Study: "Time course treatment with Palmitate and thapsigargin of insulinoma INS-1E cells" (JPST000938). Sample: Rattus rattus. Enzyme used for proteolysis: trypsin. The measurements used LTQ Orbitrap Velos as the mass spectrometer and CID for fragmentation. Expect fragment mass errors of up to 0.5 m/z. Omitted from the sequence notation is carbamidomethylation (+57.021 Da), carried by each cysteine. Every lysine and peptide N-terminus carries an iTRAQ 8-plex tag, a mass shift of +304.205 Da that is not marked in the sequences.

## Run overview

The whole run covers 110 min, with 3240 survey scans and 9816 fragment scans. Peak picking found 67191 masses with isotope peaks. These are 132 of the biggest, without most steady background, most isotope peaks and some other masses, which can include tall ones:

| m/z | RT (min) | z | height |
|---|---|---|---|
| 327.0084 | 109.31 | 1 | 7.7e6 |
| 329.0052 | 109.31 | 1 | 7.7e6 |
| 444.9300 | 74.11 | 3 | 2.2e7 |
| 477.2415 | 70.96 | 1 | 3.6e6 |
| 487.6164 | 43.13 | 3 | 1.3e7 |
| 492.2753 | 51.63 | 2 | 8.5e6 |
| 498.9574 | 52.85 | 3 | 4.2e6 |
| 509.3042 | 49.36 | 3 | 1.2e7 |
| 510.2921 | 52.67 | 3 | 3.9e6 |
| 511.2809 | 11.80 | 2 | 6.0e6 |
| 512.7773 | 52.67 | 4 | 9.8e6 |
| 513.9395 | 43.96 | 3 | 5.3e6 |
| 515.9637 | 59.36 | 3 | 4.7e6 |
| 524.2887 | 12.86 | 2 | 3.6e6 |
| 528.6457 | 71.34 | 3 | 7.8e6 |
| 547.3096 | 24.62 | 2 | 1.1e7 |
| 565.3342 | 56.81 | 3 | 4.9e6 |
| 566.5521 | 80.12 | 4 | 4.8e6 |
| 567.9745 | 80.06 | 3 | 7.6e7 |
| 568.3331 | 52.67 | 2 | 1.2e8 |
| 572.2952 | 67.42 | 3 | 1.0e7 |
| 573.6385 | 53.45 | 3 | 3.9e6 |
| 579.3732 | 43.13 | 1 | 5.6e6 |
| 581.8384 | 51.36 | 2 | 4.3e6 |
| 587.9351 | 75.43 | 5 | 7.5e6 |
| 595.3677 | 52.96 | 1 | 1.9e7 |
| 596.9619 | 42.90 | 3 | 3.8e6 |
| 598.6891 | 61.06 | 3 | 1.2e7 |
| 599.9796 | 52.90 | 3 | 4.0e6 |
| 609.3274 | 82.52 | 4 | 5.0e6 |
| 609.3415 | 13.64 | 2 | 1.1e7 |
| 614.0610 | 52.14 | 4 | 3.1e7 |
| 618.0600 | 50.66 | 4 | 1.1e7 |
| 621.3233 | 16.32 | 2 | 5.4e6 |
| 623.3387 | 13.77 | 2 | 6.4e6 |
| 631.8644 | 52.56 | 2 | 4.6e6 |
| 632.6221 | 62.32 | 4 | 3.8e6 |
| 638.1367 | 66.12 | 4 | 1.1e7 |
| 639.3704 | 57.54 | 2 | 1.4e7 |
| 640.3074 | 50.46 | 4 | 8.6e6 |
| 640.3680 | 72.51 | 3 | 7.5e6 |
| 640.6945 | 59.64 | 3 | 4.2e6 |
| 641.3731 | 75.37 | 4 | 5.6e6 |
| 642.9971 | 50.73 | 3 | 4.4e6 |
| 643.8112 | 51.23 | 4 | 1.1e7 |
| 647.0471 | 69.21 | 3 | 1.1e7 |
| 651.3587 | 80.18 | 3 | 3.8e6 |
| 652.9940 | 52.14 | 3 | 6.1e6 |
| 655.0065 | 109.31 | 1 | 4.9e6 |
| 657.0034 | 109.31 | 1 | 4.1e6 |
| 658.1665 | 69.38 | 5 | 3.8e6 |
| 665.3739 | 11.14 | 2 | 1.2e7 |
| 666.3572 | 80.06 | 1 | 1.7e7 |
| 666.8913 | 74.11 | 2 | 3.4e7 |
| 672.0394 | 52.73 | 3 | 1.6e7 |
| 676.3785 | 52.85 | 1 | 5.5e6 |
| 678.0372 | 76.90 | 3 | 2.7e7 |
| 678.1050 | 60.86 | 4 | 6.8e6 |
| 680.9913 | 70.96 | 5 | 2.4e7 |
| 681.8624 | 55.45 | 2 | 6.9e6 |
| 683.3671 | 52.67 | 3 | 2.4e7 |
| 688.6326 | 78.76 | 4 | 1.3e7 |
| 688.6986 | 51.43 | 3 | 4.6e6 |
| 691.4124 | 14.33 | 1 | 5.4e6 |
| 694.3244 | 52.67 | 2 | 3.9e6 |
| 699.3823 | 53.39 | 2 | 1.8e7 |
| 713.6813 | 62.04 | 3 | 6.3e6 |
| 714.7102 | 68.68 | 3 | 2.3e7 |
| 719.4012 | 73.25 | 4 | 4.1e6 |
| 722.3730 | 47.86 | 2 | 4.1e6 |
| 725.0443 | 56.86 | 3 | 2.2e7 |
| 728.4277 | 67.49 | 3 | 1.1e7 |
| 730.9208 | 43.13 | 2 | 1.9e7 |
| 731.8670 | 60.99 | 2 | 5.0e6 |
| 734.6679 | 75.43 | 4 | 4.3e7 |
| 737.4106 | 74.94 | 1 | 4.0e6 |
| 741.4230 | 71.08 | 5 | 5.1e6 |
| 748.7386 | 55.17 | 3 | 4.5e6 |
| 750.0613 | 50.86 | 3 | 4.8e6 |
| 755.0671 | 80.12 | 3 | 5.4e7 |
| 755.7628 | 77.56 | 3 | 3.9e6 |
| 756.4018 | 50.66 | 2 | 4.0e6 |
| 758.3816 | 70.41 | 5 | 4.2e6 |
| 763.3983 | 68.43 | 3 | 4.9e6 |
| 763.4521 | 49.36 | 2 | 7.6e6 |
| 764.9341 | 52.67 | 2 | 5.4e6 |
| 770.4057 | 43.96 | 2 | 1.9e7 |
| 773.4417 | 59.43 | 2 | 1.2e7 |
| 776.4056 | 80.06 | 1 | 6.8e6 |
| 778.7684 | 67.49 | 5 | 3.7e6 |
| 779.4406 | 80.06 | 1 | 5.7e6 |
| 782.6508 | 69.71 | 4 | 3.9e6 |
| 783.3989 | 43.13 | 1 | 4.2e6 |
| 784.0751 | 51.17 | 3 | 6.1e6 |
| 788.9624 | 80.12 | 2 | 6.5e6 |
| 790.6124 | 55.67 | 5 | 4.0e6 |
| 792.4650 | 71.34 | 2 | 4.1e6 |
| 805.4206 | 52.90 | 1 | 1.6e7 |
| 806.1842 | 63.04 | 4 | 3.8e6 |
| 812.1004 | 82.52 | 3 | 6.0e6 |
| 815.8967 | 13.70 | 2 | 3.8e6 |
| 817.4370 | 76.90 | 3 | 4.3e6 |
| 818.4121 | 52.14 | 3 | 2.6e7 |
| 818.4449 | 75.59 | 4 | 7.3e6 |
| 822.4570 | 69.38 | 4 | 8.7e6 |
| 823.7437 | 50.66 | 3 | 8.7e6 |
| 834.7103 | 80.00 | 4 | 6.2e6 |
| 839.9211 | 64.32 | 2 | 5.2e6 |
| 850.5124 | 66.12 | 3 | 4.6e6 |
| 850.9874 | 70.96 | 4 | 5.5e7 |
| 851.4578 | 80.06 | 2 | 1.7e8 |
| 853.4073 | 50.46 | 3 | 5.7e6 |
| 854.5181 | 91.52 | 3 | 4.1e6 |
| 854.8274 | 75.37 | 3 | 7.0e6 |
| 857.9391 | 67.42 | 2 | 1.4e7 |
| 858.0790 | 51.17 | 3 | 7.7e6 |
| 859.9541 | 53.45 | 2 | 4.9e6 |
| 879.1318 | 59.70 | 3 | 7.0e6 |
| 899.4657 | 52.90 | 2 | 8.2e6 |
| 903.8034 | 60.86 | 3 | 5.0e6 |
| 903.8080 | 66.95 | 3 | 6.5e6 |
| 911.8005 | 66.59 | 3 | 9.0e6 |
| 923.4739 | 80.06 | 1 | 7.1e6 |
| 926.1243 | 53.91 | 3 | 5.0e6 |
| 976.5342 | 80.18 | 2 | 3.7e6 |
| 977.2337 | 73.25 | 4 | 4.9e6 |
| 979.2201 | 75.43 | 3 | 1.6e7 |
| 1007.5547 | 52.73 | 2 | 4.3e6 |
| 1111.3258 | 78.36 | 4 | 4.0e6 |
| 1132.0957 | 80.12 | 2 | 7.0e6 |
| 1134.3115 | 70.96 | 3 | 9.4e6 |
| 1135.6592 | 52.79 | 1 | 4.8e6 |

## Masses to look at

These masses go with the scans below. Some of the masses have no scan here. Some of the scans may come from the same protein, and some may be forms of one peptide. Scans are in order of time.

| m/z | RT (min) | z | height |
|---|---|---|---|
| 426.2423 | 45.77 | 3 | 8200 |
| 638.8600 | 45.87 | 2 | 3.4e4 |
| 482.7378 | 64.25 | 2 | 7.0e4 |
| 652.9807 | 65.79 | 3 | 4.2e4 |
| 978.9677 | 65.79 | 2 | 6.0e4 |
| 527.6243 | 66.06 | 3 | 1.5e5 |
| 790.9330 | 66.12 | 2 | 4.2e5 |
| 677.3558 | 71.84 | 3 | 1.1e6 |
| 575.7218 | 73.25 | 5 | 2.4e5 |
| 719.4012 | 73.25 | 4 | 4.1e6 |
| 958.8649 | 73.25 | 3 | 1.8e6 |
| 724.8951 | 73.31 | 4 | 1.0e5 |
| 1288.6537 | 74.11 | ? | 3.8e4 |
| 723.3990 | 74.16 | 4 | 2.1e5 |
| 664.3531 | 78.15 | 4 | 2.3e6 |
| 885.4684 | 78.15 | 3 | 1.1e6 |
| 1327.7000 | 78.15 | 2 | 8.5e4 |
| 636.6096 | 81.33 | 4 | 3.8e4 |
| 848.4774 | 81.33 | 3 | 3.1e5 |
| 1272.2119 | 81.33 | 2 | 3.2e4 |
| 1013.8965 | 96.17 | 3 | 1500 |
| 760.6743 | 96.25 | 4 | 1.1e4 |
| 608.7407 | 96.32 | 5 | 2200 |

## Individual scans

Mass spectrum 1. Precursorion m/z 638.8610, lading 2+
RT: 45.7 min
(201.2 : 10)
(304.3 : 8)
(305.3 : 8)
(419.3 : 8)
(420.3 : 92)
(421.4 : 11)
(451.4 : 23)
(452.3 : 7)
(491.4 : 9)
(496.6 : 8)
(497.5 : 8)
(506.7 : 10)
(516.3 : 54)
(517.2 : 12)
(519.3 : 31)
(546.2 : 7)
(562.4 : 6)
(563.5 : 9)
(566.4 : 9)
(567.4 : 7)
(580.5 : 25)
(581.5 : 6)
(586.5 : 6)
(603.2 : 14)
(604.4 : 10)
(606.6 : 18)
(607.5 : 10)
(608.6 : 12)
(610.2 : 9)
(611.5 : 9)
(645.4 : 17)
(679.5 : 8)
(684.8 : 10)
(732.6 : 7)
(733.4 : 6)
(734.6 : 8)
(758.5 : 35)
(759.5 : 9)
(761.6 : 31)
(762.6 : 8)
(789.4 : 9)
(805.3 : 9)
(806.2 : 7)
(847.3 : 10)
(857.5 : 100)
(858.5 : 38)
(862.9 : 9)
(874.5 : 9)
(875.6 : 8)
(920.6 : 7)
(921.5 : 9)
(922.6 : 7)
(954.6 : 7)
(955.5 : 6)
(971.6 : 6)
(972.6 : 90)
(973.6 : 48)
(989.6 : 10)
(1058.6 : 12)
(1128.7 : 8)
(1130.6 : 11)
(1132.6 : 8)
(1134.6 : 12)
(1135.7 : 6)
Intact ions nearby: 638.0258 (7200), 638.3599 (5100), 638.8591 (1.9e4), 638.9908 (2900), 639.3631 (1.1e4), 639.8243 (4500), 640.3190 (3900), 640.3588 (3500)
Likeliest peptide: DVLEGGNLR (99%)
Fragment ions:
(201.2 : 10) [unknown]
(304.3 : 8) [unknown]
(305.3 : 8) [unknown]
(419.3 : 8) [unknown]
(420.3 : 92) [b1]
(421.4 : 11) [b1 13C]
(451.4 : 23) [unknown]
(452.3 : 7) [unknown]
(491.4 : 9) [a2]
(496.6 : 8) [unknown]
(497.5 : 8) [unknown]
(506.7 : 10) [unknown]
(516.3 : 54) [y5]
(517.2 : 12) [y5 13C]
(519.3 : 31) [b2]
(546.2 : 7) [unknown]
(562.4 : 6) [unknown]
(563.5 : 9) [unknown]
(566.4 : 9) [unknown]
(567.4 : 7) [unknown]
(580.5 : 25) [unknown]
(581.5 : 6) [unknown]
(586.5 : 6) [unknown]
(603.2 : 14) [unknown]
(604.4 : 10) [unknown]
(606.6 : 18) [unknown]
(607.5 : 10) [unknown]
(608.6 : 12) [unknown]
(610.2 : 9) [unknown]
(611.5 : 9) [unknown]
(645.4 : 17) [y6]
(679.5 : 8) [unknown]
(684.8 : 10) [unknown]
(732.6 : 7) [unknown]
(733.4 : 6) [unknown]
(734.6 : 8) [unknown]
(758.5 : 35) [y7]
(759.5 : 9) [y7 13C]
(761.6 : 31) [b4]
(762.6 : 8) [b4 13C]
(789.4 : 9) [unknown]
(805.3 : 9) [unknown]
(806.2 : 7) [unknown]
(847.3 : 10) [unknown]
(857.5 : 100) [y8]
(858.5 : 38) [y8 13C]
(862.9 : 9) [unknown]
(874.5 : 9) [unknown]
(875.6 : 8) [unknown]
(920.6 : 7) [unknown]
(921.5 : 9) [unknown]
(922.6 : 7) [unknown]
(954.6 : 7) [unknown]
(955.5 : 6) [unknown]
(971.6 : 6) [b7-H2O]
(972.6 : 90) [b7-NH3]
(973.6 : 48) [b7-NH3 13C]
(989.6 : 10) [b7]
(1058.6 : 12) [unknown]
(1128.7 : 8) [unknown]
(1130.6 : 11) [unknown]
(1132.6 : 8) [unknown]
(1134.6 : 12) [unknown]
(1135.7 : 6) [unknown]

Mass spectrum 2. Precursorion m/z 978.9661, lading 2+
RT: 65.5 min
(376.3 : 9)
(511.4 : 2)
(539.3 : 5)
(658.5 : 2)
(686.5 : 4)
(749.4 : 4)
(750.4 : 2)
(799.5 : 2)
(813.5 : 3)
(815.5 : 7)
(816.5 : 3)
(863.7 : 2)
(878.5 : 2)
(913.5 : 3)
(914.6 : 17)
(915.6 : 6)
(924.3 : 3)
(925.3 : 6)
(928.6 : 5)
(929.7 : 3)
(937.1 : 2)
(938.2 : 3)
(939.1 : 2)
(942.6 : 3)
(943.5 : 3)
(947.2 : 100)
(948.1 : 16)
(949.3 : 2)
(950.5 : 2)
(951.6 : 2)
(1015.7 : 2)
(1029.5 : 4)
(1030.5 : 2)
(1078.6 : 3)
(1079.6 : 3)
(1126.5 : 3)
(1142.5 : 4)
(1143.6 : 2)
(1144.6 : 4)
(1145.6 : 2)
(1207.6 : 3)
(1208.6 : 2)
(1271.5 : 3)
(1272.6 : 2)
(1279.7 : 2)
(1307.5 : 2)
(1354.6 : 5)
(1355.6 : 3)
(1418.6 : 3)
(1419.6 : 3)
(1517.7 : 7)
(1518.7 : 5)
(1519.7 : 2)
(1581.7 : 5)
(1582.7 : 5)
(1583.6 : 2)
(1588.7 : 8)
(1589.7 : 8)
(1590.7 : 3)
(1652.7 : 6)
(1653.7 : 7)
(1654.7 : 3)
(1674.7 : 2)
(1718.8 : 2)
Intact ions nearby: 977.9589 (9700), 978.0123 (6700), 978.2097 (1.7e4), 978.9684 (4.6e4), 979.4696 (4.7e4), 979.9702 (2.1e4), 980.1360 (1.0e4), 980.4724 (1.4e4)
Likeliest peptide: AYFELSEYM[Oxidation]QAER (99%)
Fragment ions:
(376.3 : 9) [b1]
(511.4 : 2) [a2]
(539.3 : 5) [b2]
(658.5 : 2) [a3]
(686.5 : 4) [b3]
(749.4 : 4) [unknown]
(750.4 : 2) [unknown]
(799.5 : 2) [unknown]
(813.5 : 3) [y6]
(815.5 : 7) [b4]
(816.5 : 3) [b4 13C]
(863.7 : 2) [unknown]
(878.5 : 2) [unknown]
(913.5 : 3) [unknown]
(914.6 : 17) [unknown]
(915.6 : 6) [unknown]
(924.3 : 3) [unknown]
(925.3 : 6) [y7-NH3]
(928.6 : 5) [b5]
(929.7 : 3) [b5 13C]
(937.1 : 2) [unknown]
(938.2 : 3) [unknown]
(939.1 : 2) [unknown]
(942.6 : 3) [y7]
(943.5 : 3) [unknown]
(947.2 : 100) [unknown]
(948.1 : 16) [unknown]
(949.3 : 2) [unknown]
(950.5 : 2) [unknown]
(951.6 : 2) [unknown]
(1015.7 : 2) [b6]
(1029.5 : 4) [y8]
(1030.5 : 2) [y8 13C]
(1078.6 : 3) [unknown]
(1079.6 : 3) [unknown]
(1126.5 : 3) [unknown]
(1142.5 : 4) [y9]
(1143.6 : 2) [y9 13C]
(1144.6 : 4) [b7]
(1145.6 : 2) [b7 13C]
(1207.6 : 3) [unknown]
(1208.6 : 2) [unknown]
(1271.5 : 3) [y10]
(1272.6 : 2) [y10 13C]
(1279.7 : 2) [unknown]
(1307.5 : 2) [b8]
(1354.6 : 5) [unknown]
(1355.6 : 3) [unknown]
(1418.6 : 3) [y11]
(1419.6 : 3) [y11 13C]
(1517.7 : 7) [unknown]
(1518.7 : 5) [unknown]
(1519.7 : 2) [unknown]
(1581.7 : 5) [y12]
(1582.7 : 5) [unknown]
(1583.6 : 2) [unknown]
(1588.7 : 8) [unknown]
(1589.7 : 8) [unknown]
(1590.7 : 3) [unknown]
(1652.7 : 6) [unknown]
(1653.7 : 7) [b11]
(1654.7 : 3) [b11 13C]
(1674.7 : 2) [unknown]
(1718.8 : 2) [unknown]

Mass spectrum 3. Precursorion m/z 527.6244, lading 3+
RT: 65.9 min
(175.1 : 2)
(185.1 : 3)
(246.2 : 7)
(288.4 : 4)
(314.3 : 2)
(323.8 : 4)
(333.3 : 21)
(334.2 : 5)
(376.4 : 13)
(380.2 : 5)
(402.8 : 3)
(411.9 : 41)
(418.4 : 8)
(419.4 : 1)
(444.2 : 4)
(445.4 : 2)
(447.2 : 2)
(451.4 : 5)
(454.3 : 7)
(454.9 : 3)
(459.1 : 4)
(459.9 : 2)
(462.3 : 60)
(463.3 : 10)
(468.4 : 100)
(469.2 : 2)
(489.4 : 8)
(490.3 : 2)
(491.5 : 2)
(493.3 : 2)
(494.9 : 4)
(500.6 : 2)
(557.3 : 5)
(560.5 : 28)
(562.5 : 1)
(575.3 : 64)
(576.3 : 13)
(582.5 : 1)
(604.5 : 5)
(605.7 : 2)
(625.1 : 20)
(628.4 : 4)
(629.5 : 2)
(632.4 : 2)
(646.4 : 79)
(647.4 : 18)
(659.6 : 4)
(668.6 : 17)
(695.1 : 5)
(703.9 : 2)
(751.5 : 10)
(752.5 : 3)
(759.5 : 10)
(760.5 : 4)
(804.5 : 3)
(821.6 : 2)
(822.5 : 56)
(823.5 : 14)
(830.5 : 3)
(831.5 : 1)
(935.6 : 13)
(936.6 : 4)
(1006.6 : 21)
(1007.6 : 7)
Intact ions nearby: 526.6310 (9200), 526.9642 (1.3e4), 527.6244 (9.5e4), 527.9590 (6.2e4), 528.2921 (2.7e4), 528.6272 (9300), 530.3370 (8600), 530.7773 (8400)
Likeliest peptide: LADM[Oxidation]ALALESAR (99%)
Fragment ions:
(175.1 : 2) [unknown]
(185.1 : 3) [unknown]
(246.2 : 7) [y2]
(288.4 : 4) [y5 2+]
(314.3 : 2) [unknown]
(323.8 : 4) [y6 2+]
(333.3 : 21) [y3]
(334.2 : 5) [unknown]
(376.4 : 13) [b4 2+]
(380.2 : 5) [y7 2+]
(402.8 : 3) [unknown]
(411.9 : 41) [b5 2+]
(418.4 : 8) [b1]
(419.4 : 1) [b1 13C]
(444.2 : 4) [y4-H2O]
(445.4 : 2) [unknown]
(447.2 : 2) [unknown]
(451.4 : 5) [unknown]
(454.3 : 7) [unknown]
(454.9 : 3) [unknown]
(459.1 : 4) [unknown]
(459.9 : 2) [unknown]
(462.3 : 60) [y4]
(463.3 : 10) [y4 13C]
(468.4 : 100) [b6 2+]
(469.2 : 2) [unknown]
(489.4 : 8) [b2 or y9 2+]
(490.3 : 2) [unknown]
(491.5 : 2) [unknown]
(493.3 : 2) [unknown]
(494.9 : 4) [b7-H2O 2+]
(500.6 : 2) [unknown]
(557.3 : 5) [y5-H2O]
(560.5 : 28) [b8 2+]
(562.5 : 1) [unknown]
(575.3 : 64) [y5]
(576.3 : 13) [y5 13C]
(582.5 : 1) [unknown]
(604.5 : 5) [b3]
(605.7 : 2) [unknown]
(625.1 : 20) [b9 2+]
(628.4 : 4) [y6-H2O]
(629.5 : 2) [y6-H2O 13C]
(632.4 : 2) [unknown]
(646.4 : 79) [y6]
(647.4 : 18) [y6 13C]
(659.6 : 4) [b10-H2O 2+]
(668.6 : 17) [b10 2+]
(695.1 : 5) [b11-H2O 2+]
(703.9 : 2) [unknown]
(751.5 : 10) [b4]
(752.5 : 3) [b4 13C]
(759.5 : 10) [y7]
(760.5 : 4) [y7 13C]
(804.5 : 3) [b5-H2O]
(821.6 : 2) [unknown]
(822.5 : 56) [b5]
(823.5 : 14) [b5 13C]
(830.5 : 3) [y8]
(831.5 : 1) [y8 13C]
(935.6 : 13) [b6]
(936.6 : 4) [b6 13C]
(1006.6 : 21) [b7]
(1007.6 : 7) [b7 13C]

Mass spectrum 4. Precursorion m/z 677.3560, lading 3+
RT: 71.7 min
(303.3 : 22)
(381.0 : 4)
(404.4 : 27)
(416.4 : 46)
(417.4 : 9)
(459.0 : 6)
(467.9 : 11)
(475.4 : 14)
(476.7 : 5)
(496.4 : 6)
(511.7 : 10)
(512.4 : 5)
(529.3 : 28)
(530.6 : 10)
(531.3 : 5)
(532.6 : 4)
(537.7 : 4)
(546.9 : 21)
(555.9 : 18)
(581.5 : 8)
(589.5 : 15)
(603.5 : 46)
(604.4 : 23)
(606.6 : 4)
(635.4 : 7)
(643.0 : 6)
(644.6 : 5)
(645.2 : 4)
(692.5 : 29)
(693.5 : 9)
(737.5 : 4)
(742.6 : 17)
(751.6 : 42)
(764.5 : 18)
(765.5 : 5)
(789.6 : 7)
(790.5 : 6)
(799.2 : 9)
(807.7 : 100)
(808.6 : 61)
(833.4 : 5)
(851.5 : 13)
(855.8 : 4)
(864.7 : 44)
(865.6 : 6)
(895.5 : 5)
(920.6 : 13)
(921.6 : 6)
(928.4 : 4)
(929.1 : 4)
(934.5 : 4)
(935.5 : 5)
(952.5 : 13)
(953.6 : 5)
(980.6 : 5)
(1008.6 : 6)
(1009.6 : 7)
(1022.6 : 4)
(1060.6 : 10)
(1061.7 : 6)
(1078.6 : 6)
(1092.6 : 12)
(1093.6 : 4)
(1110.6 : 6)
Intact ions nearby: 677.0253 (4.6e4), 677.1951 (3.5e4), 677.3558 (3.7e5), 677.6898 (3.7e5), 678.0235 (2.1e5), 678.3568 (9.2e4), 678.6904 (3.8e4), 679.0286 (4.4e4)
Likeliest peptide: VAECSTGTLDYILQR (99%)
Fragment ions:
(303.3 : 22) [y2]
(381.0 : 4) [unknown]
(404.4 : 27) [b1]
(416.4 : 46) [y3]
(417.4 : 9) [y3 13C]
(459.0 : 6) [unknown]
(467.9 : 11) [unknown]
(475.4 : 14) [b2]
(476.7 : 5) [unknown]
(496.4 : 6) [unknown]
(511.7 : 10) [y8 2+]
(512.4 : 5) [unknown]
(529.3 : 28) [y4]
(530.6 : 10) [unknown]
(531.3 : 5) [unknown]
(532.6 : 4) [unknown]
(537.7 : 4) [unknown]
(546.9 : 21) [b8-H2O 2+]
(555.9 : 18) [b8 2+]
(581.5 : 8) [unknown]
(589.5 : 15) [unknown]
(603.5 : 46) [b9-H2O 2+]
(604.4 : 23) [unknown]
(606.6 : 4) [unknown]
(635.4 : 7) [unknown]
(643.0 : 6) [unknown]
(644.6 : 5) [unknown]
(645.2 : 4) [unknown]
(692.5 : 29) [y5]
(693.5 : 9) [y5 13C]
(737.5 : 4) [unknown]
(742.6 : 17) [b11-H2O 2+]
(751.6 : 42) [b11 2+]
(764.5 : 18) [b4]
(765.5 : 5) [b4 13C]
(789.6 : 7) [unknown]
(790.5 : 6) [unknown]
(799.2 : 9) [b12-H2O 2+]
(807.7 : 100) [y6 or b12 2+]
(808.6 : 61) [unknown]
(833.4 : 5) [unknown]
(851.5 : 13) [b5]
(855.8 : 4) [unknown]
(864.7 : 44) [b13 2+]
(865.6 : 6) [unknown]
(895.5 : 5) [unknown]
(920.6 : 13) [y7]
(921.6 : 6) [y7 13C]
(928.4 : 4) [unknown]
(929.1 : 4) [unknown]
(934.5 : 4) [b6-H2O]
(935.5 : 5) [unknown]
(952.5 : 13) [b6]
(953.6 : 5) [b6 13C]
(980.6 : 5) [unknown]
(1008.6 : 6) [unknown]
(1009.6 : 7) [b7]
(1022.6 : 4) [unknown]
(1060.6 : 10) [y9-H2O]
(1061.7 : 6) [unknown]
(1078.6 : 6) [y9]
(1092.6 : 12) [b8-H2O]
(1093.6 : 4) [b8-H2O 13C]
(1110.6 : 6) [b8]

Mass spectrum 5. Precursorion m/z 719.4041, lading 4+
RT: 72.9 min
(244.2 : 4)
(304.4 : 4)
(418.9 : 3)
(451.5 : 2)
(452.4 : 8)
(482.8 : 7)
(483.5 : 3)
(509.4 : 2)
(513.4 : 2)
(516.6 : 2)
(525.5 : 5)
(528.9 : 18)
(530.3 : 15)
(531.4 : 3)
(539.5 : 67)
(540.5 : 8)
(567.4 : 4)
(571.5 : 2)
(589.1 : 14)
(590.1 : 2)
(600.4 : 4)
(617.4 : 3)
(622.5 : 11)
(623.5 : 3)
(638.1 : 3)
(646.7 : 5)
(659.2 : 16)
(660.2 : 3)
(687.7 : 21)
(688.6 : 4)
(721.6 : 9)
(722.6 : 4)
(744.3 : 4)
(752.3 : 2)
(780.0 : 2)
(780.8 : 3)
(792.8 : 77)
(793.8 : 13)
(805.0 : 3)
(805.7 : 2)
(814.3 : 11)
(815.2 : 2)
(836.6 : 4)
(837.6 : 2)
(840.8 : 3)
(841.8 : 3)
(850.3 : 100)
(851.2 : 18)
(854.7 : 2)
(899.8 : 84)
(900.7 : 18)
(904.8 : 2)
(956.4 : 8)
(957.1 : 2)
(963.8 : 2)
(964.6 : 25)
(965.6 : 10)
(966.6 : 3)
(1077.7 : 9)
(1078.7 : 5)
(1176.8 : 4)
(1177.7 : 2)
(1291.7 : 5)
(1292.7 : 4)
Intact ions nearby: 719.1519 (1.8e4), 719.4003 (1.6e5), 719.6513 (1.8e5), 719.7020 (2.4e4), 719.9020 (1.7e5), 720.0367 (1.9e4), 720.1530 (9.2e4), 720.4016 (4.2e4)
Likeliest peptide: M[Oxidation]GLVDQLVDPLGPGIKSPEER (99%)
Fragment ions:
(244.2 : 4) [unknown]
(304.4 : 4) [y2]
(418.9 : 3) [unknown]
(451.5 : 2) [unknown]
(452.4 : 8) [b1]
(482.8 : 7) [unknown]
(483.5 : 3) [unknown]
(509.4 : 2) [b2]
(513.4 : 2) [unknown]
(516.6 : 2) [unknown]
(525.5 : 5) [y6 2+]
(528.9 : 18) [y12 3+]
(530.3 : 15) [y4]
(531.4 : 3) [y4 13C]
(539.5 : 67) [b7 2+]
(540.5 : 8) [unknown]
(567.4 : 4) [unknown]
(571.5 : 2) [unknown]
(589.1 : 14) [b8 2+]
(590.1 : 2) [unknown]
(600.4 : 4) [unknown]
(617.4 : 3) [y5]
(622.5 : 11) [b3]
(623.5 : 3) [b3 13C]
(638.1 : 3) [unknown]
(646.7 : 5) [unknown]
(659.2 : 16) [y9 2+]
(660.2 : 3) [unknown]
(687.7 : 21) [y10 2+]
(688.6 : 4) [unknown]
(721.6 : 9) [b4]
(722.6 : 4) [b4 13C]
(744.3 : 4) [unknown]
(752.3 : 2) [unknown]
(780.0 : 2) [b12 2+]
(780.8 : 3) [unknown]
(792.8 : 77) [y12 2+]
(793.8 : 13) [unknown]
(805.0 : 3) [unknown]
(805.7 : 2) [unknown]
(814.3 : 11) [unknown]
(815.2 : 2) [unknown]
(836.6 : 4) [b5]
(837.6 : 2) [b5 13C]
(840.8 : 3) [unknown]
(841.8 : 3) [unknown]
(850.3 : 100) [y13 2+]
(851.2 : 18) [unknown]
(854.7 : 2) [unknown]
(899.8 : 84) [y14 2+]
(900.7 : 18) [unknown]
(904.8 : 2) [unknown]
(956.4 : 8) [y15 2+]
(957.1 : 2) [unknown]
(963.8 : 2) [unknown]
(964.6 : 25) [b6]
(965.6 : 10) [b6 13C]
(966.6 : 3) [unknown]
(1077.7 : 9) [b7 or y17 2+]
(1078.7 : 5) [unknown]
(1176.8 : 4) [b8]
(1177.7 : 2) [b8 13C]
(1291.7 : 5) [b9]
(1292.7 : 4) [b9 13C]

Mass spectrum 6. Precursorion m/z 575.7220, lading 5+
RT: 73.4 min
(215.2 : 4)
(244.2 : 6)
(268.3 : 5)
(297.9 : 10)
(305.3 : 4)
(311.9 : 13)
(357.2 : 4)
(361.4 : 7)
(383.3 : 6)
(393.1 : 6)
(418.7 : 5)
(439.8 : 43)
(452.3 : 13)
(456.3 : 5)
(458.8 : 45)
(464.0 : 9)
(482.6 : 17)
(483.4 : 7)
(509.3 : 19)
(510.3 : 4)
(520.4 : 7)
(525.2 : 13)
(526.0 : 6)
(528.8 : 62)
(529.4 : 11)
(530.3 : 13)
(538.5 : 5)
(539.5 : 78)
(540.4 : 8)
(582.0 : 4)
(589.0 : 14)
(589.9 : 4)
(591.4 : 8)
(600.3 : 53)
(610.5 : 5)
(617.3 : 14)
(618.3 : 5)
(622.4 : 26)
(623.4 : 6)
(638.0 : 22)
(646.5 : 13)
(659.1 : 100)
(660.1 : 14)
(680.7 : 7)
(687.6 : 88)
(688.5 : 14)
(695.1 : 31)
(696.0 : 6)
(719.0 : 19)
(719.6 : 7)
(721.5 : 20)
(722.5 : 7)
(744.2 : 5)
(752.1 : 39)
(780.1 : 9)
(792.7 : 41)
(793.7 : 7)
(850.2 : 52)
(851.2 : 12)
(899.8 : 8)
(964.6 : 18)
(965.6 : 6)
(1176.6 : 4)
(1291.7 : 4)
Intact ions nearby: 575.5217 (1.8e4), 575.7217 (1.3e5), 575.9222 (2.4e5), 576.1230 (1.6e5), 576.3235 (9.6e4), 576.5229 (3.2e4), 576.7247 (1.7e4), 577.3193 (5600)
Same neutral mass as scan 5, at another charge and at about the same time. Shared peaks include that scan's y4, y5, y9 2+, y10 2+, y12 2+, y12 3+, y13 2+ and y14 2+.
Likeliest peptide: M[Oxidation]GLVDQLVDPLGPGIKSPEER (99%)
Fragment ions:
(215.2 : 4) [unknown]
(244.2 : 6) [unknown]
(268.3 : 5) [unknown]
(297.9 : 10) [unknown]
(305.3 : 4) [unknown]
(311.9 : 13) [b3 2+]
(357.2 : 4) [unknown]
(361.4 : 7) [unknown]
(383.3 : 6) [unknown]
(393.1 : 6) [unknown]
(418.7 : 5) [unknown]
(439.8 : 43) [unknown]
(452.3 : 13) [b1]
(456.3 : 5) [unknown]
(458.8 : 45) [y10 3+]
(464.0 : 9) [unknown]
(482.6 : 17) [unknown]
(483.4 : 7) [unknown]
(509.3 : 19) [b2]
(510.3 : 4) [b2 13C]
(520.4 : 7) [unknown]
(525.2 : 13) [unknown]
(526.0 : 6) [unknown]
(528.8 : 62) [y12 3+]
(529.4 : 11) [unknown]
(530.3 : 13) [y4]
(538.5 : 5) [unknown]
(539.5 : 78) [b7 2+]
(540.4 : 8) [unknown]
(582.0 : 4) [y7 2+]
(589.0 : 14) [b8 2+]
(589.9 : 4) [unknown]
(591.4 : 8) [unknown]
(600.3 : 53) [y14 3+ or y5-NH3]
(610.5 : 5) [y8 2+]
(617.3 : 14) [y5]
(618.3 : 5) [y5 13C]
(622.4 : 26) [b3]
(623.4 : 6) [b3 13C]
(638.0 : 22) [y15 3+]
(646.5 : 13) [b9 2+]
(659.1 : 100) [y9 2+]
(660.1 : 14) [unknown]
(680.7 : 7) [unknown]
(687.6 : 88) [y10 2+]
(688.5 : 14) [unknown]
(695.1 : 31) [b10 2+]
(696.0 : 6) [unknown]
(719.0 : 19) [y17 3+]
(719.6 : 7) [unknown]
(721.5 : 20) [b4]
(722.5 : 7) [b4 13C]
(744.2 : 5) [y11 2+]
(752.1 : 39) [unknown]
(780.1 : 9) [b12 2+]
(792.7 : 41) [y12 2+]
(793.7 : 7) [unknown]
(850.2 : 52) [y13 2+]
(851.2 : 12) [unknown]
(899.8 : 8) [y14 2+]
(964.6 : 18) [b6]
(965.6 : 6) [b6 13C]
(1176.6 : 4) [b8]
(1291.7 : 4) [b9]

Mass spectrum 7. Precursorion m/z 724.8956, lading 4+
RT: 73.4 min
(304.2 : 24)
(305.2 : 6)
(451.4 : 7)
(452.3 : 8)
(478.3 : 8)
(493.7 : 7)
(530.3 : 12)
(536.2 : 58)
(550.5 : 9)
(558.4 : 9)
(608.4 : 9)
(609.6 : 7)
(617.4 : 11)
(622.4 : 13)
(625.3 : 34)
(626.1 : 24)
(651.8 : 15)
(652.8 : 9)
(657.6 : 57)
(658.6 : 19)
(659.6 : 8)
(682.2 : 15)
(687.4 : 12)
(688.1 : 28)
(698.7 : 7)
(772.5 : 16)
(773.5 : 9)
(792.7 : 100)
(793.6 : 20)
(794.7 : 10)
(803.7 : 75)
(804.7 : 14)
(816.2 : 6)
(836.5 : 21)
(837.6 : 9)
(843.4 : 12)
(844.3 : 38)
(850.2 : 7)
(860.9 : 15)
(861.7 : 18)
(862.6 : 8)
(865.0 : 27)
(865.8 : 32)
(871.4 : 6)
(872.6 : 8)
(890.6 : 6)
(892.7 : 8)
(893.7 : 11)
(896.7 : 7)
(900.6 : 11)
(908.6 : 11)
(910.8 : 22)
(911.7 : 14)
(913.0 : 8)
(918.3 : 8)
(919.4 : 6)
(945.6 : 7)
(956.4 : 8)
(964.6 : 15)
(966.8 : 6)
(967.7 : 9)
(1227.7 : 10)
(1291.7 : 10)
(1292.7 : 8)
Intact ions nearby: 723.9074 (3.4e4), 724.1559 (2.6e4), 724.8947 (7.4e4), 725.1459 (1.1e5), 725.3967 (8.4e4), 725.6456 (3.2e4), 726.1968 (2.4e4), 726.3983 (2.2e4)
Likeliest peptide: not identified

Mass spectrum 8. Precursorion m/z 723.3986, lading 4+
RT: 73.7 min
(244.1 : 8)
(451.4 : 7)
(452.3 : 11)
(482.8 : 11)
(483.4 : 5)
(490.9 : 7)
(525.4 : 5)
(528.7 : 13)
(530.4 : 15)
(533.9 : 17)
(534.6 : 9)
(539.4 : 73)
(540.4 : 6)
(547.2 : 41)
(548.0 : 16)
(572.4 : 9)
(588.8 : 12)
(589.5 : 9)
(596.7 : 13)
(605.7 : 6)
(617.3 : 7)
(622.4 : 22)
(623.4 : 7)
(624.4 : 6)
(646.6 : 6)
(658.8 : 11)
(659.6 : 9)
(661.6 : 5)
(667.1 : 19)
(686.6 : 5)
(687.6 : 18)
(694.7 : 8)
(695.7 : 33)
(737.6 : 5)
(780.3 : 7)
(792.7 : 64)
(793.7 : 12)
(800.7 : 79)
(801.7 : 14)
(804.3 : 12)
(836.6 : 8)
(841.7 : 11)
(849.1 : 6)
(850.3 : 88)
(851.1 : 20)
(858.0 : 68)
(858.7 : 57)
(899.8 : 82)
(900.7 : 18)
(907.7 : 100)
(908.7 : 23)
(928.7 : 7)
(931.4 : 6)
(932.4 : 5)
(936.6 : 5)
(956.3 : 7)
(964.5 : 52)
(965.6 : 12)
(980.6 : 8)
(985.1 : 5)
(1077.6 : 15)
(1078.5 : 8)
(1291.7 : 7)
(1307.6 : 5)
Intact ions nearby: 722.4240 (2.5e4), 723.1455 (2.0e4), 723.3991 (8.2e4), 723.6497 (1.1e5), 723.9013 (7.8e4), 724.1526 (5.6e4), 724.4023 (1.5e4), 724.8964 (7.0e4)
Against scan 5, this peptide measures about 15.98 Da heavier. The peaks in common include that scan's b3, b6, b7 2+, b9, b12 2+, y4, y5 and y6 2+. Shifted by that mass, divided by the ion's charge: scan 5's y9 2+ to 667.1, y10 2+ to 695.7, y12 2+ to 800.7, y13 2+ to 858.0, y14 2+ to 907.7.
Likeliest peptide: M[Oxidation]GLVDQLVDPLGP[Oxidation]GIKSPEER (70%)
Fragment ions:
(244.1 : 8) [unknown]
(451.4 : 7) [unknown]
(452.3 : 11) [b1]
(482.8 : 11) [b6 2+]
(483.4 : 5) [unknown]
(490.9 : 7) [unknown]
(525.4 : 5) [y6 2+]
(528.7 : 13) [unknown]
(530.4 : 15) [y4]
(533.9 : 17) [unknown]
(534.6 : 9) [unknown]
(539.4 : 73) [b7 2+]
(540.4 : 6) [unknown]
(547.2 : 41) [unknown]
(548.0 : 16) [unknown]
(572.4 : 9) [y13 3+]
(588.8 : 12) [unknown]
(589.5 : 9) [unknown]
(596.7 : 13) [unknown]
(605.7 : 6) [unknown]
(617.3 : 7) [y5]
(622.4 : 22) [b3]
(623.4 : 7) [b3 13C]
(624.4 : 6) [unknown]
(646.6 : 6) [unknown]
(658.8 : 11) [unknown]
(659.6 : 9) [unknown]
(661.6 : 5) [unknown]
(667.1 : 19) [y9 2+]
(686.6 : 5) [unknown]
(687.6 : 18) [unknown]
(694.7 : 8) [unknown]
(695.7 : 33) [y10 2+]
(737.6 : 5) [unknown]
(780.3 : 7) [b12 2+]
(792.7 : 64) [unknown]
(793.7 : 12) [unknown]
(800.7 : 79) [y12 2+]
(801.7 : 14) [unknown]
(804.3 : 12) [unknown]
(836.6 : 8) [unknown]
(841.7 : 11) [unknown]
(849.1 : 6) [y13-H2O 2+]
(850.3 : 88) [unknown]
(851.1 : 20) [unknown]
(858.0 : 68) [y13 2+]
(858.7 : 57) [unknown]
(899.8 : 82) [unknown]
(900.7 : 18) [unknown]
(907.7 : 100) [y14 2+]
(908.7 : 23) [unknown]
(928.7 : 7) [unknown]
(931.4 : 6) [unknown]
(932.4 : 5) [unknown]
(936.6 : 5) [a6]
(956.3 : 7) [unknown]
(964.5 : 52) [b6]
(965.6 : 12) [b6 13C]
(980.6 : 8) [unknown]
(985.1 : 5) [unknown]
(1077.6 : 15) [b7]
(1078.5 : 8) [b7 13C]
(1291.7 : 7) [b9]
(1307.6 : 5) [unknown]

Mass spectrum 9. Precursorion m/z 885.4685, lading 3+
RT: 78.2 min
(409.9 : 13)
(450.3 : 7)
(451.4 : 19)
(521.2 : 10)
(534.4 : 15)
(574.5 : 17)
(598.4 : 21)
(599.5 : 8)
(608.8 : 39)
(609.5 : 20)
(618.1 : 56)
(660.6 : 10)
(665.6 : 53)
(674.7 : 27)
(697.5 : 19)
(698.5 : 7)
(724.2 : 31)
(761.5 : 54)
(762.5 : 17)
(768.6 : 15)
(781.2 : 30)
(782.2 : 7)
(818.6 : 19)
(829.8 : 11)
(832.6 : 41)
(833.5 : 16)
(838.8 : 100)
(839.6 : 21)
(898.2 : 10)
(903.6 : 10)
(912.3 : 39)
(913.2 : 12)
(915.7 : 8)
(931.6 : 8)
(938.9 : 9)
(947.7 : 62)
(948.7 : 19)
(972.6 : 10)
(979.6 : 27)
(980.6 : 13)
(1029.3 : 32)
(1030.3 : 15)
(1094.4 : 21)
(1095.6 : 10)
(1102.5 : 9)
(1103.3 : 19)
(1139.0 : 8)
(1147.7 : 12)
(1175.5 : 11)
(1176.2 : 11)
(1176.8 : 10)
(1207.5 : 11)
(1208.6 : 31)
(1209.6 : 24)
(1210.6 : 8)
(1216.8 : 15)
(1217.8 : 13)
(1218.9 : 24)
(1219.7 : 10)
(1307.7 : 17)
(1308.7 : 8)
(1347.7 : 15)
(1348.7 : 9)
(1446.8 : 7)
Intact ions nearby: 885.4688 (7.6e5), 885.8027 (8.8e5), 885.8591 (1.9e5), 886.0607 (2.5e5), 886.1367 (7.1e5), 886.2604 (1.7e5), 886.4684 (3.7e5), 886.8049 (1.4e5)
Likeliest peptide: RLEDLSESIVNDFAYM[Oxidation]K (99%)
Fragment ions:
(409.9 : 13) [b4 2+]
(450.3 : 7) [unknown]
(451.4 : 19) [y1]
(521.2 : 10) [unknown]
(534.4 : 15) [unknown]
(574.5 : 17) [b2]
(598.4 : 21) [y2]
(599.5 : 8) [y2 13C]
(608.8 : 39) [unknown]
(609.5 : 20) [unknown]
(618.1 : 56) [b8 2+]
(660.6 : 10) [unknown]
(665.6 : 53) [b9-H2O 2+]
(674.7 : 27) [b9 2+]
(697.5 : 19) [unknown]
(698.5 : 7) [unknown]
(724.2 : 31) [b10 2+]
(761.5 : 54) [y3]
(762.5 : 17) [y3 13C]
(768.6 : 15) [unknown]
(781.2 : 30) [b11 2+]
(782.2 : 7) [unknown]
(818.6 : 19) [b4]
(829.8 : 11) [unknown]
(832.6 : 41) [y4]
(833.5 : 16) [y4 13C]
(838.8 : 100) [b12 2+]
(839.6 : 21) [unknown]
(898.2 : 10) [unknown]
(903.6 : 10) [unknown]
(912.3 : 39) [b13 2+]
(913.2 : 12) [unknown]
(915.7 : 8) [unknown]
(931.6 : 8) [b5]
(938.9 : 9) [unknown]
(947.7 : 62) [b14 2+]
(948.7 : 19) [unknown]
(972.6 : 10) [unknown]
(979.6 : 27) [y5]
(980.6 : 13) [y5 13C]
(1029.3 : 32) [b15 2+]
(1030.3 : 15) [unknown]
(1094.4 : 21) [unknown]
(1095.6 : 10) [unknown]
(1102.5 : 9) [unknown]
(1103.3 : 19) [unknown]
(1139.0 : 8) [unknown]
(1147.7 : 12) [b7]
(1175.5 : 11) [unknown]
(1176.2 : 11) [unknown]
(1176.8 : 10) [unknown]
(1207.5 : 11) [unknown]
(1208.6 : 31) [y7]
(1209.6 : 24) [y7 13C]
(1210.6 : 8) [unknown]
(1216.8 : 15) [b8-H2O]
(1217.8 : 13) [b8-H2O 13C]
(1218.9 : 24) [unknown]
(1219.7 : 10) [unknown]
(1307.7 : 17) [y8]
(1308.7 : 8) [y8 13C]
(1347.7 : 15) [unknown]
(1348.7 : 9) [unknown]
(1446.8 : 7) [b10]

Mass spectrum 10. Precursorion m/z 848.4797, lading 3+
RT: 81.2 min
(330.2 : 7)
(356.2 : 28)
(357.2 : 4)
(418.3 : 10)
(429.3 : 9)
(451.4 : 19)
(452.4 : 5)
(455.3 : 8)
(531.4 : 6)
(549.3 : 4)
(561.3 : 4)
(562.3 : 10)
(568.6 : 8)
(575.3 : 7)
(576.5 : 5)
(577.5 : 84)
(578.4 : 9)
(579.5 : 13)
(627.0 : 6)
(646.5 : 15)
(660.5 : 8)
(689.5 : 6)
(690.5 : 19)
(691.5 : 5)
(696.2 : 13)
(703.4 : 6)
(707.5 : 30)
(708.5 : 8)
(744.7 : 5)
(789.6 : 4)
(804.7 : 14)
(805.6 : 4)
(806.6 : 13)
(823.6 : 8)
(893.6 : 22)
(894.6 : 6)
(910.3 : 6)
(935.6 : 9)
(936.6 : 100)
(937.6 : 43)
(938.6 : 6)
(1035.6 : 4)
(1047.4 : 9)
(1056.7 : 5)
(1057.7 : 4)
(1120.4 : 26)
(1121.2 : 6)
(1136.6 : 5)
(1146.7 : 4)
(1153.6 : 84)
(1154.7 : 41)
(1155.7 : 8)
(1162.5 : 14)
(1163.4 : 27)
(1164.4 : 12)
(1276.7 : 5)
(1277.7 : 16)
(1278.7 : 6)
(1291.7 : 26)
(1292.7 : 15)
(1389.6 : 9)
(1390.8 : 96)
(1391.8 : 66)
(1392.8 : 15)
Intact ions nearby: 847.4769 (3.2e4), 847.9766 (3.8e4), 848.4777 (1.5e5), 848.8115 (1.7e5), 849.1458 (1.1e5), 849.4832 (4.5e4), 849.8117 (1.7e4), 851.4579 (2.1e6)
Likeliest peptide: LLEYLPEEVPYSVQQK (99%)
Fragment ions:
(330.2 : 7) [unknown]
(356.2 : 28) [unknown]
(357.2 : 4) [unknown]
(418.3 : 10) [b1]
(429.3 : 9) [unknown]
(451.4 : 19) [y1]
(452.4 : 5) [y1 13C]
(455.3 : 8) [unknown]
(531.4 : 6) [b2]
(549.3 : 4) [unknown]
(561.3 : 4) [y2-H2O]
(562.3 : 10) [y2-NH3]
(568.6 : 8) [unknown]
(575.3 : 7) [unknown]
(576.5 : 5) [unknown]
(577.5 : 84) [y7 2+]
(578.4 : 9) [unknown]
(579.5 : 13) [y2]
(627.0 : 6) [y8 2+]
(646.5 : 15) [b8 2+]
(660.5 : 8) [b3]
(689.5 : 6) [y3-H2O]
(690.5 : 19) [y3-NH3]
(691.5 : 5) [unknown]
(696.2 : 13) [b9 2+]
(703.4 : 6) [unknown]
(707.5 : 30) [y3]
(708.5 : 8) [y3 13C]
(744.7 : 5) [b10 2+]
(789.6 : 4) [y4-NH3]
(804.7 : 14) [y11 2+]
(805.6 : 4) [unknown]
(806.6 : 13) [y4]
(823.6 : 8) [b4]
(893.6 : 22) [y5]
(894.6 : 6) [y5 13C]
(910.3 : 6) [unknown]
(935.6 : 9) [unknown]
(936.6 : 100) [b5]
(937.6 : 43) [b5 13C]
(938.6 : 6) [unknown]
(1035.6 : 4) [unknown]
(1047.4 : 9) [b15 2+]
(1056.7 : 5) [y6]
(1057.7 : 4) [y6 13C]
(1120.4 : 26) [unknown]
(1121.2 : 6) [unknown]
(1136.6 : 5) [y7-NH3]
(1146.7 : 4) [unknown]
(1153.6 : 84) [y7]
(1154.7 : 41) [y7 13C]
(1155.7 : 8) [unknown]
(1162.5 : 14) [unknown]
(1163.4 : 27) [unknown]
(1164.4 : 12) [unknown]
(1276.7 : 5) [unknown]
(1277.7 : 16) [unknown]
(1278.7 : 6) [unknown]
(1291.7 : 26) [b8]
(1292.7 : 15) [b8 13C]
(1389.6 : 9) [unknown]
(1390.8 : 96) [b9]
(1391.8 : 66) [b9 13C]
(1392.8 : 15) [unknown]

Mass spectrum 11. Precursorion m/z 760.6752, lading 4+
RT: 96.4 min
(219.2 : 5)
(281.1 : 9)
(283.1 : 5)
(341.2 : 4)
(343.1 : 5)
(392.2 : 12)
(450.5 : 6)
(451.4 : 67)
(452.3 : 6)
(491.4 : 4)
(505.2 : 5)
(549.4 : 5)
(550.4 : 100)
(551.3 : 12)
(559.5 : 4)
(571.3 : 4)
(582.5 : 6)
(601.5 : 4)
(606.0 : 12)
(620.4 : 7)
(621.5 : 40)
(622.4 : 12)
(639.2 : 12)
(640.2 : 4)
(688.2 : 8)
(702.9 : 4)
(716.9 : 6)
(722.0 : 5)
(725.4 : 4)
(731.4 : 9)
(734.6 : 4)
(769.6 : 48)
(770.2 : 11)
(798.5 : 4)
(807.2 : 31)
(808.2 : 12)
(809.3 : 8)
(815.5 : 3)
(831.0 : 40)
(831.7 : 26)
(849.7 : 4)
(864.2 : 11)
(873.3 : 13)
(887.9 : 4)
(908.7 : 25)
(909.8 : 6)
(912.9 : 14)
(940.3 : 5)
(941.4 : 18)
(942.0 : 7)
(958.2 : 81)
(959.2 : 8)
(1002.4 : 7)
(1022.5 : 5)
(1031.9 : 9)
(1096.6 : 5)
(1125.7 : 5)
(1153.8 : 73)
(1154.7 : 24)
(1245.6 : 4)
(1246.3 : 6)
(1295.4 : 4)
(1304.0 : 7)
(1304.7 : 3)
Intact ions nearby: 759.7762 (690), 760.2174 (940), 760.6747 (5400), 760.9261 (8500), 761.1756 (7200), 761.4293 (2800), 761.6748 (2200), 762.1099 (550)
Likeliest peptide: GFEKADM[Oxidation]VIEAVFEDLAVK (99%)
Fragment ions:
(219.2 : 5) [unknown]
(281.1 : 9) [unknown]
(283.1 : 5) [unknown]
(341.2 : 4) [unknown]
(343.1 : 5) [unknown]
(392.2 : 12) [unknown]
(450.5 : 6) [unknown]
(451.4 : 67) [y1]
(452.3 : 6) [y1 13C]
(491.4 : 4) [b2-H2O]
(505.2 : 5) [unknown]
(549.4 : 5) [unknown]
(550.4 : 100) [y2]
(551.3 : 12) [y2 13C]
(559.5 : 4) [unknown]
(571.3 : 4) [unknown]
(582.5 : 6) [unknown]
(601.5 : 4) [unknown]
(606.0 : 12) [unknown]
(620.4 : 7) [b3-H2O]
(621.5 : 40) [y3]
(622.4 : 12) [y3 13C]
(639.2 : 12) [unknown]
(640.2 : 4) [unknown]
(688.2 : 8) [unknown]
(702.9 : 4) [unknown]
(716.9 : 6) [unknown]
(722.0 : 5) [unknown]
(725.4 : 4) [unknown]
(731.4 : 9) [unknown]
(734.6 : 4) [y4]
(769.6 : 48) [y11 2+]
(770.2 : 11) [unknown]
(798.5 : 4) [unknown]
(807.2 : 31) [unknown]
(808.2 : 12) [unknown]
(809.3 : 8) [unknown]
(815.5 : 3) [unknown]
(831.0 : 40) [unknown]
(831.7 : 26) [unknown]
(849.7 : 4) [y5]
(864.2 : 11) [b10-H2O 2+]
(873.3 : 13) [b10 2+]
(887.9 : 4) [unknown]
(908.7 : 25) [b11 2+]
(909.8 : 6) [unknown]
(912.9 : 14) [unknown]
(940.3 : 5) [unknown]
(941.4 : 18) [y14-H2O 2+ or y14-NH3 2+]
(942.0 : 7) [unknown]
(958.2 : 81) [b12 2+]
(959.2 : 8) [unknown]
(1002.4 : 7) [unknown]
(1022.5 : 5) [unknown]
(1031.9 : 9) [b13 2+]
(1096.6 : 5) [unknown]
(1125.7 : 5) [y7]
(1153.8 : 73) [b15 2+]
(1154.7 : 24) [unknown]
(1245.6 : 4) [unknown]
(1246.3 : 6) [unknown]
(1295.4 : 4) [b18 2+]
(1304.0 : 7) [unknown]
(1304.7 : 3) [unknown]

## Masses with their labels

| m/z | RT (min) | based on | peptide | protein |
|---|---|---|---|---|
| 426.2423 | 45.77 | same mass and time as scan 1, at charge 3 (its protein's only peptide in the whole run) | DVLEGGNLR | Samd4b (rests on one peptide) |
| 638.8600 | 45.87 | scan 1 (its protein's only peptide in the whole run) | DVLEGGNLR | Samd4b (rests on one peptide) |
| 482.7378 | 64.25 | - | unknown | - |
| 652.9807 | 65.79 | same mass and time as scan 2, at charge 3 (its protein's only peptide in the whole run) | AYFELSEYM[Oxidation]QAER | Cdc27 (rests on one peptide) |
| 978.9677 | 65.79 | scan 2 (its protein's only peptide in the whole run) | AYFELSEYM[Oxidation]QAER | Cdc27 (rests on one peptide) |
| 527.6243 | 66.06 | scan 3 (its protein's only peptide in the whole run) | LADM[Oxidation]ALALESAR | Acads (rests on one peptide) |
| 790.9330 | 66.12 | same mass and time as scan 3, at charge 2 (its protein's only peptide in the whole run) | LADM[Oxidation]ALALESAR | Acads (rests on one peptide) |
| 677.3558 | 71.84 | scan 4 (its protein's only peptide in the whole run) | VAECSTGTLDYILQR | Fto (rests on one peptide) |
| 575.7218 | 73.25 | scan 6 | M[Oxidation]GLVDQLVDPLGPGIKSPEER | Hadha |
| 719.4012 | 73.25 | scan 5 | M[Oxidation]GLVDQLVDPLGPGIKSPEER | Hadha |
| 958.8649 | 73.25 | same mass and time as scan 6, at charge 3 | M[Oxidation]GLVDQLVDPLGPGIKSPEER | Hadha |
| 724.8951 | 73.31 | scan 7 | unknown | - |
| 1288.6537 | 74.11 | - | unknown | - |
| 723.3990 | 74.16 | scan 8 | M[Oxidation]GLVDQLVDPLGP[Oxidation]GIKSPEER (uncertain) | Hadha, if the peptide is right |
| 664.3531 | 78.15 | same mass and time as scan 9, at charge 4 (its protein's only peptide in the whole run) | RLEDLSESIVNDFAYM[Oxidation]K | Tmed10 (rests on one peptide) |
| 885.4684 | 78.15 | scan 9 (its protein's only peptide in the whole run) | RLEDLSESIVNDFAYM[Oxidation]K | Tmed10 (rests on one peptide) |
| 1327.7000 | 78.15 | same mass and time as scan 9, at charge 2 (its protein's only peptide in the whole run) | RLEDLSESIVNDFAYM[Oxidation]K | Tmed10 (rests on one peptide) |
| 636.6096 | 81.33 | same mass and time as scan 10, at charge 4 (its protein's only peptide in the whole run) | LLEYLPEEVPYSVQQK | Eral1 (rests on one peptide) |
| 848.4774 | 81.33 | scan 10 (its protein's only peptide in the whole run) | LLEYLPEEVPYSVQQK | Eral1 (rests on one peptide) |
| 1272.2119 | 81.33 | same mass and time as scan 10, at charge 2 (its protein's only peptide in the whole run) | LLEYLPEEVPYSVQQK | Eral1 (rests on one peptide) |
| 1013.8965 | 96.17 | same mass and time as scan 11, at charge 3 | GFEKADM[Oxidation]VIEAVFEDLAVK | Hadha |
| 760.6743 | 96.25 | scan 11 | GFEKADM[Oxidation]VIEAVFEDLAVK | Hadha |
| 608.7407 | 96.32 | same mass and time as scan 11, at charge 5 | GFEKADM[Oxidation]VIEAVFEDLAVK | Hadha |

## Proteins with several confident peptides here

- Scans 5, 6 and 11: 2 peptides of Trifunctional enzyme subunit alpha, mitochondrial (Hadha, Q64428, Rattus norvegicus). These scans cover residues 215-235 and 437-455 of its 763 residues. Scan 8 may belong here too.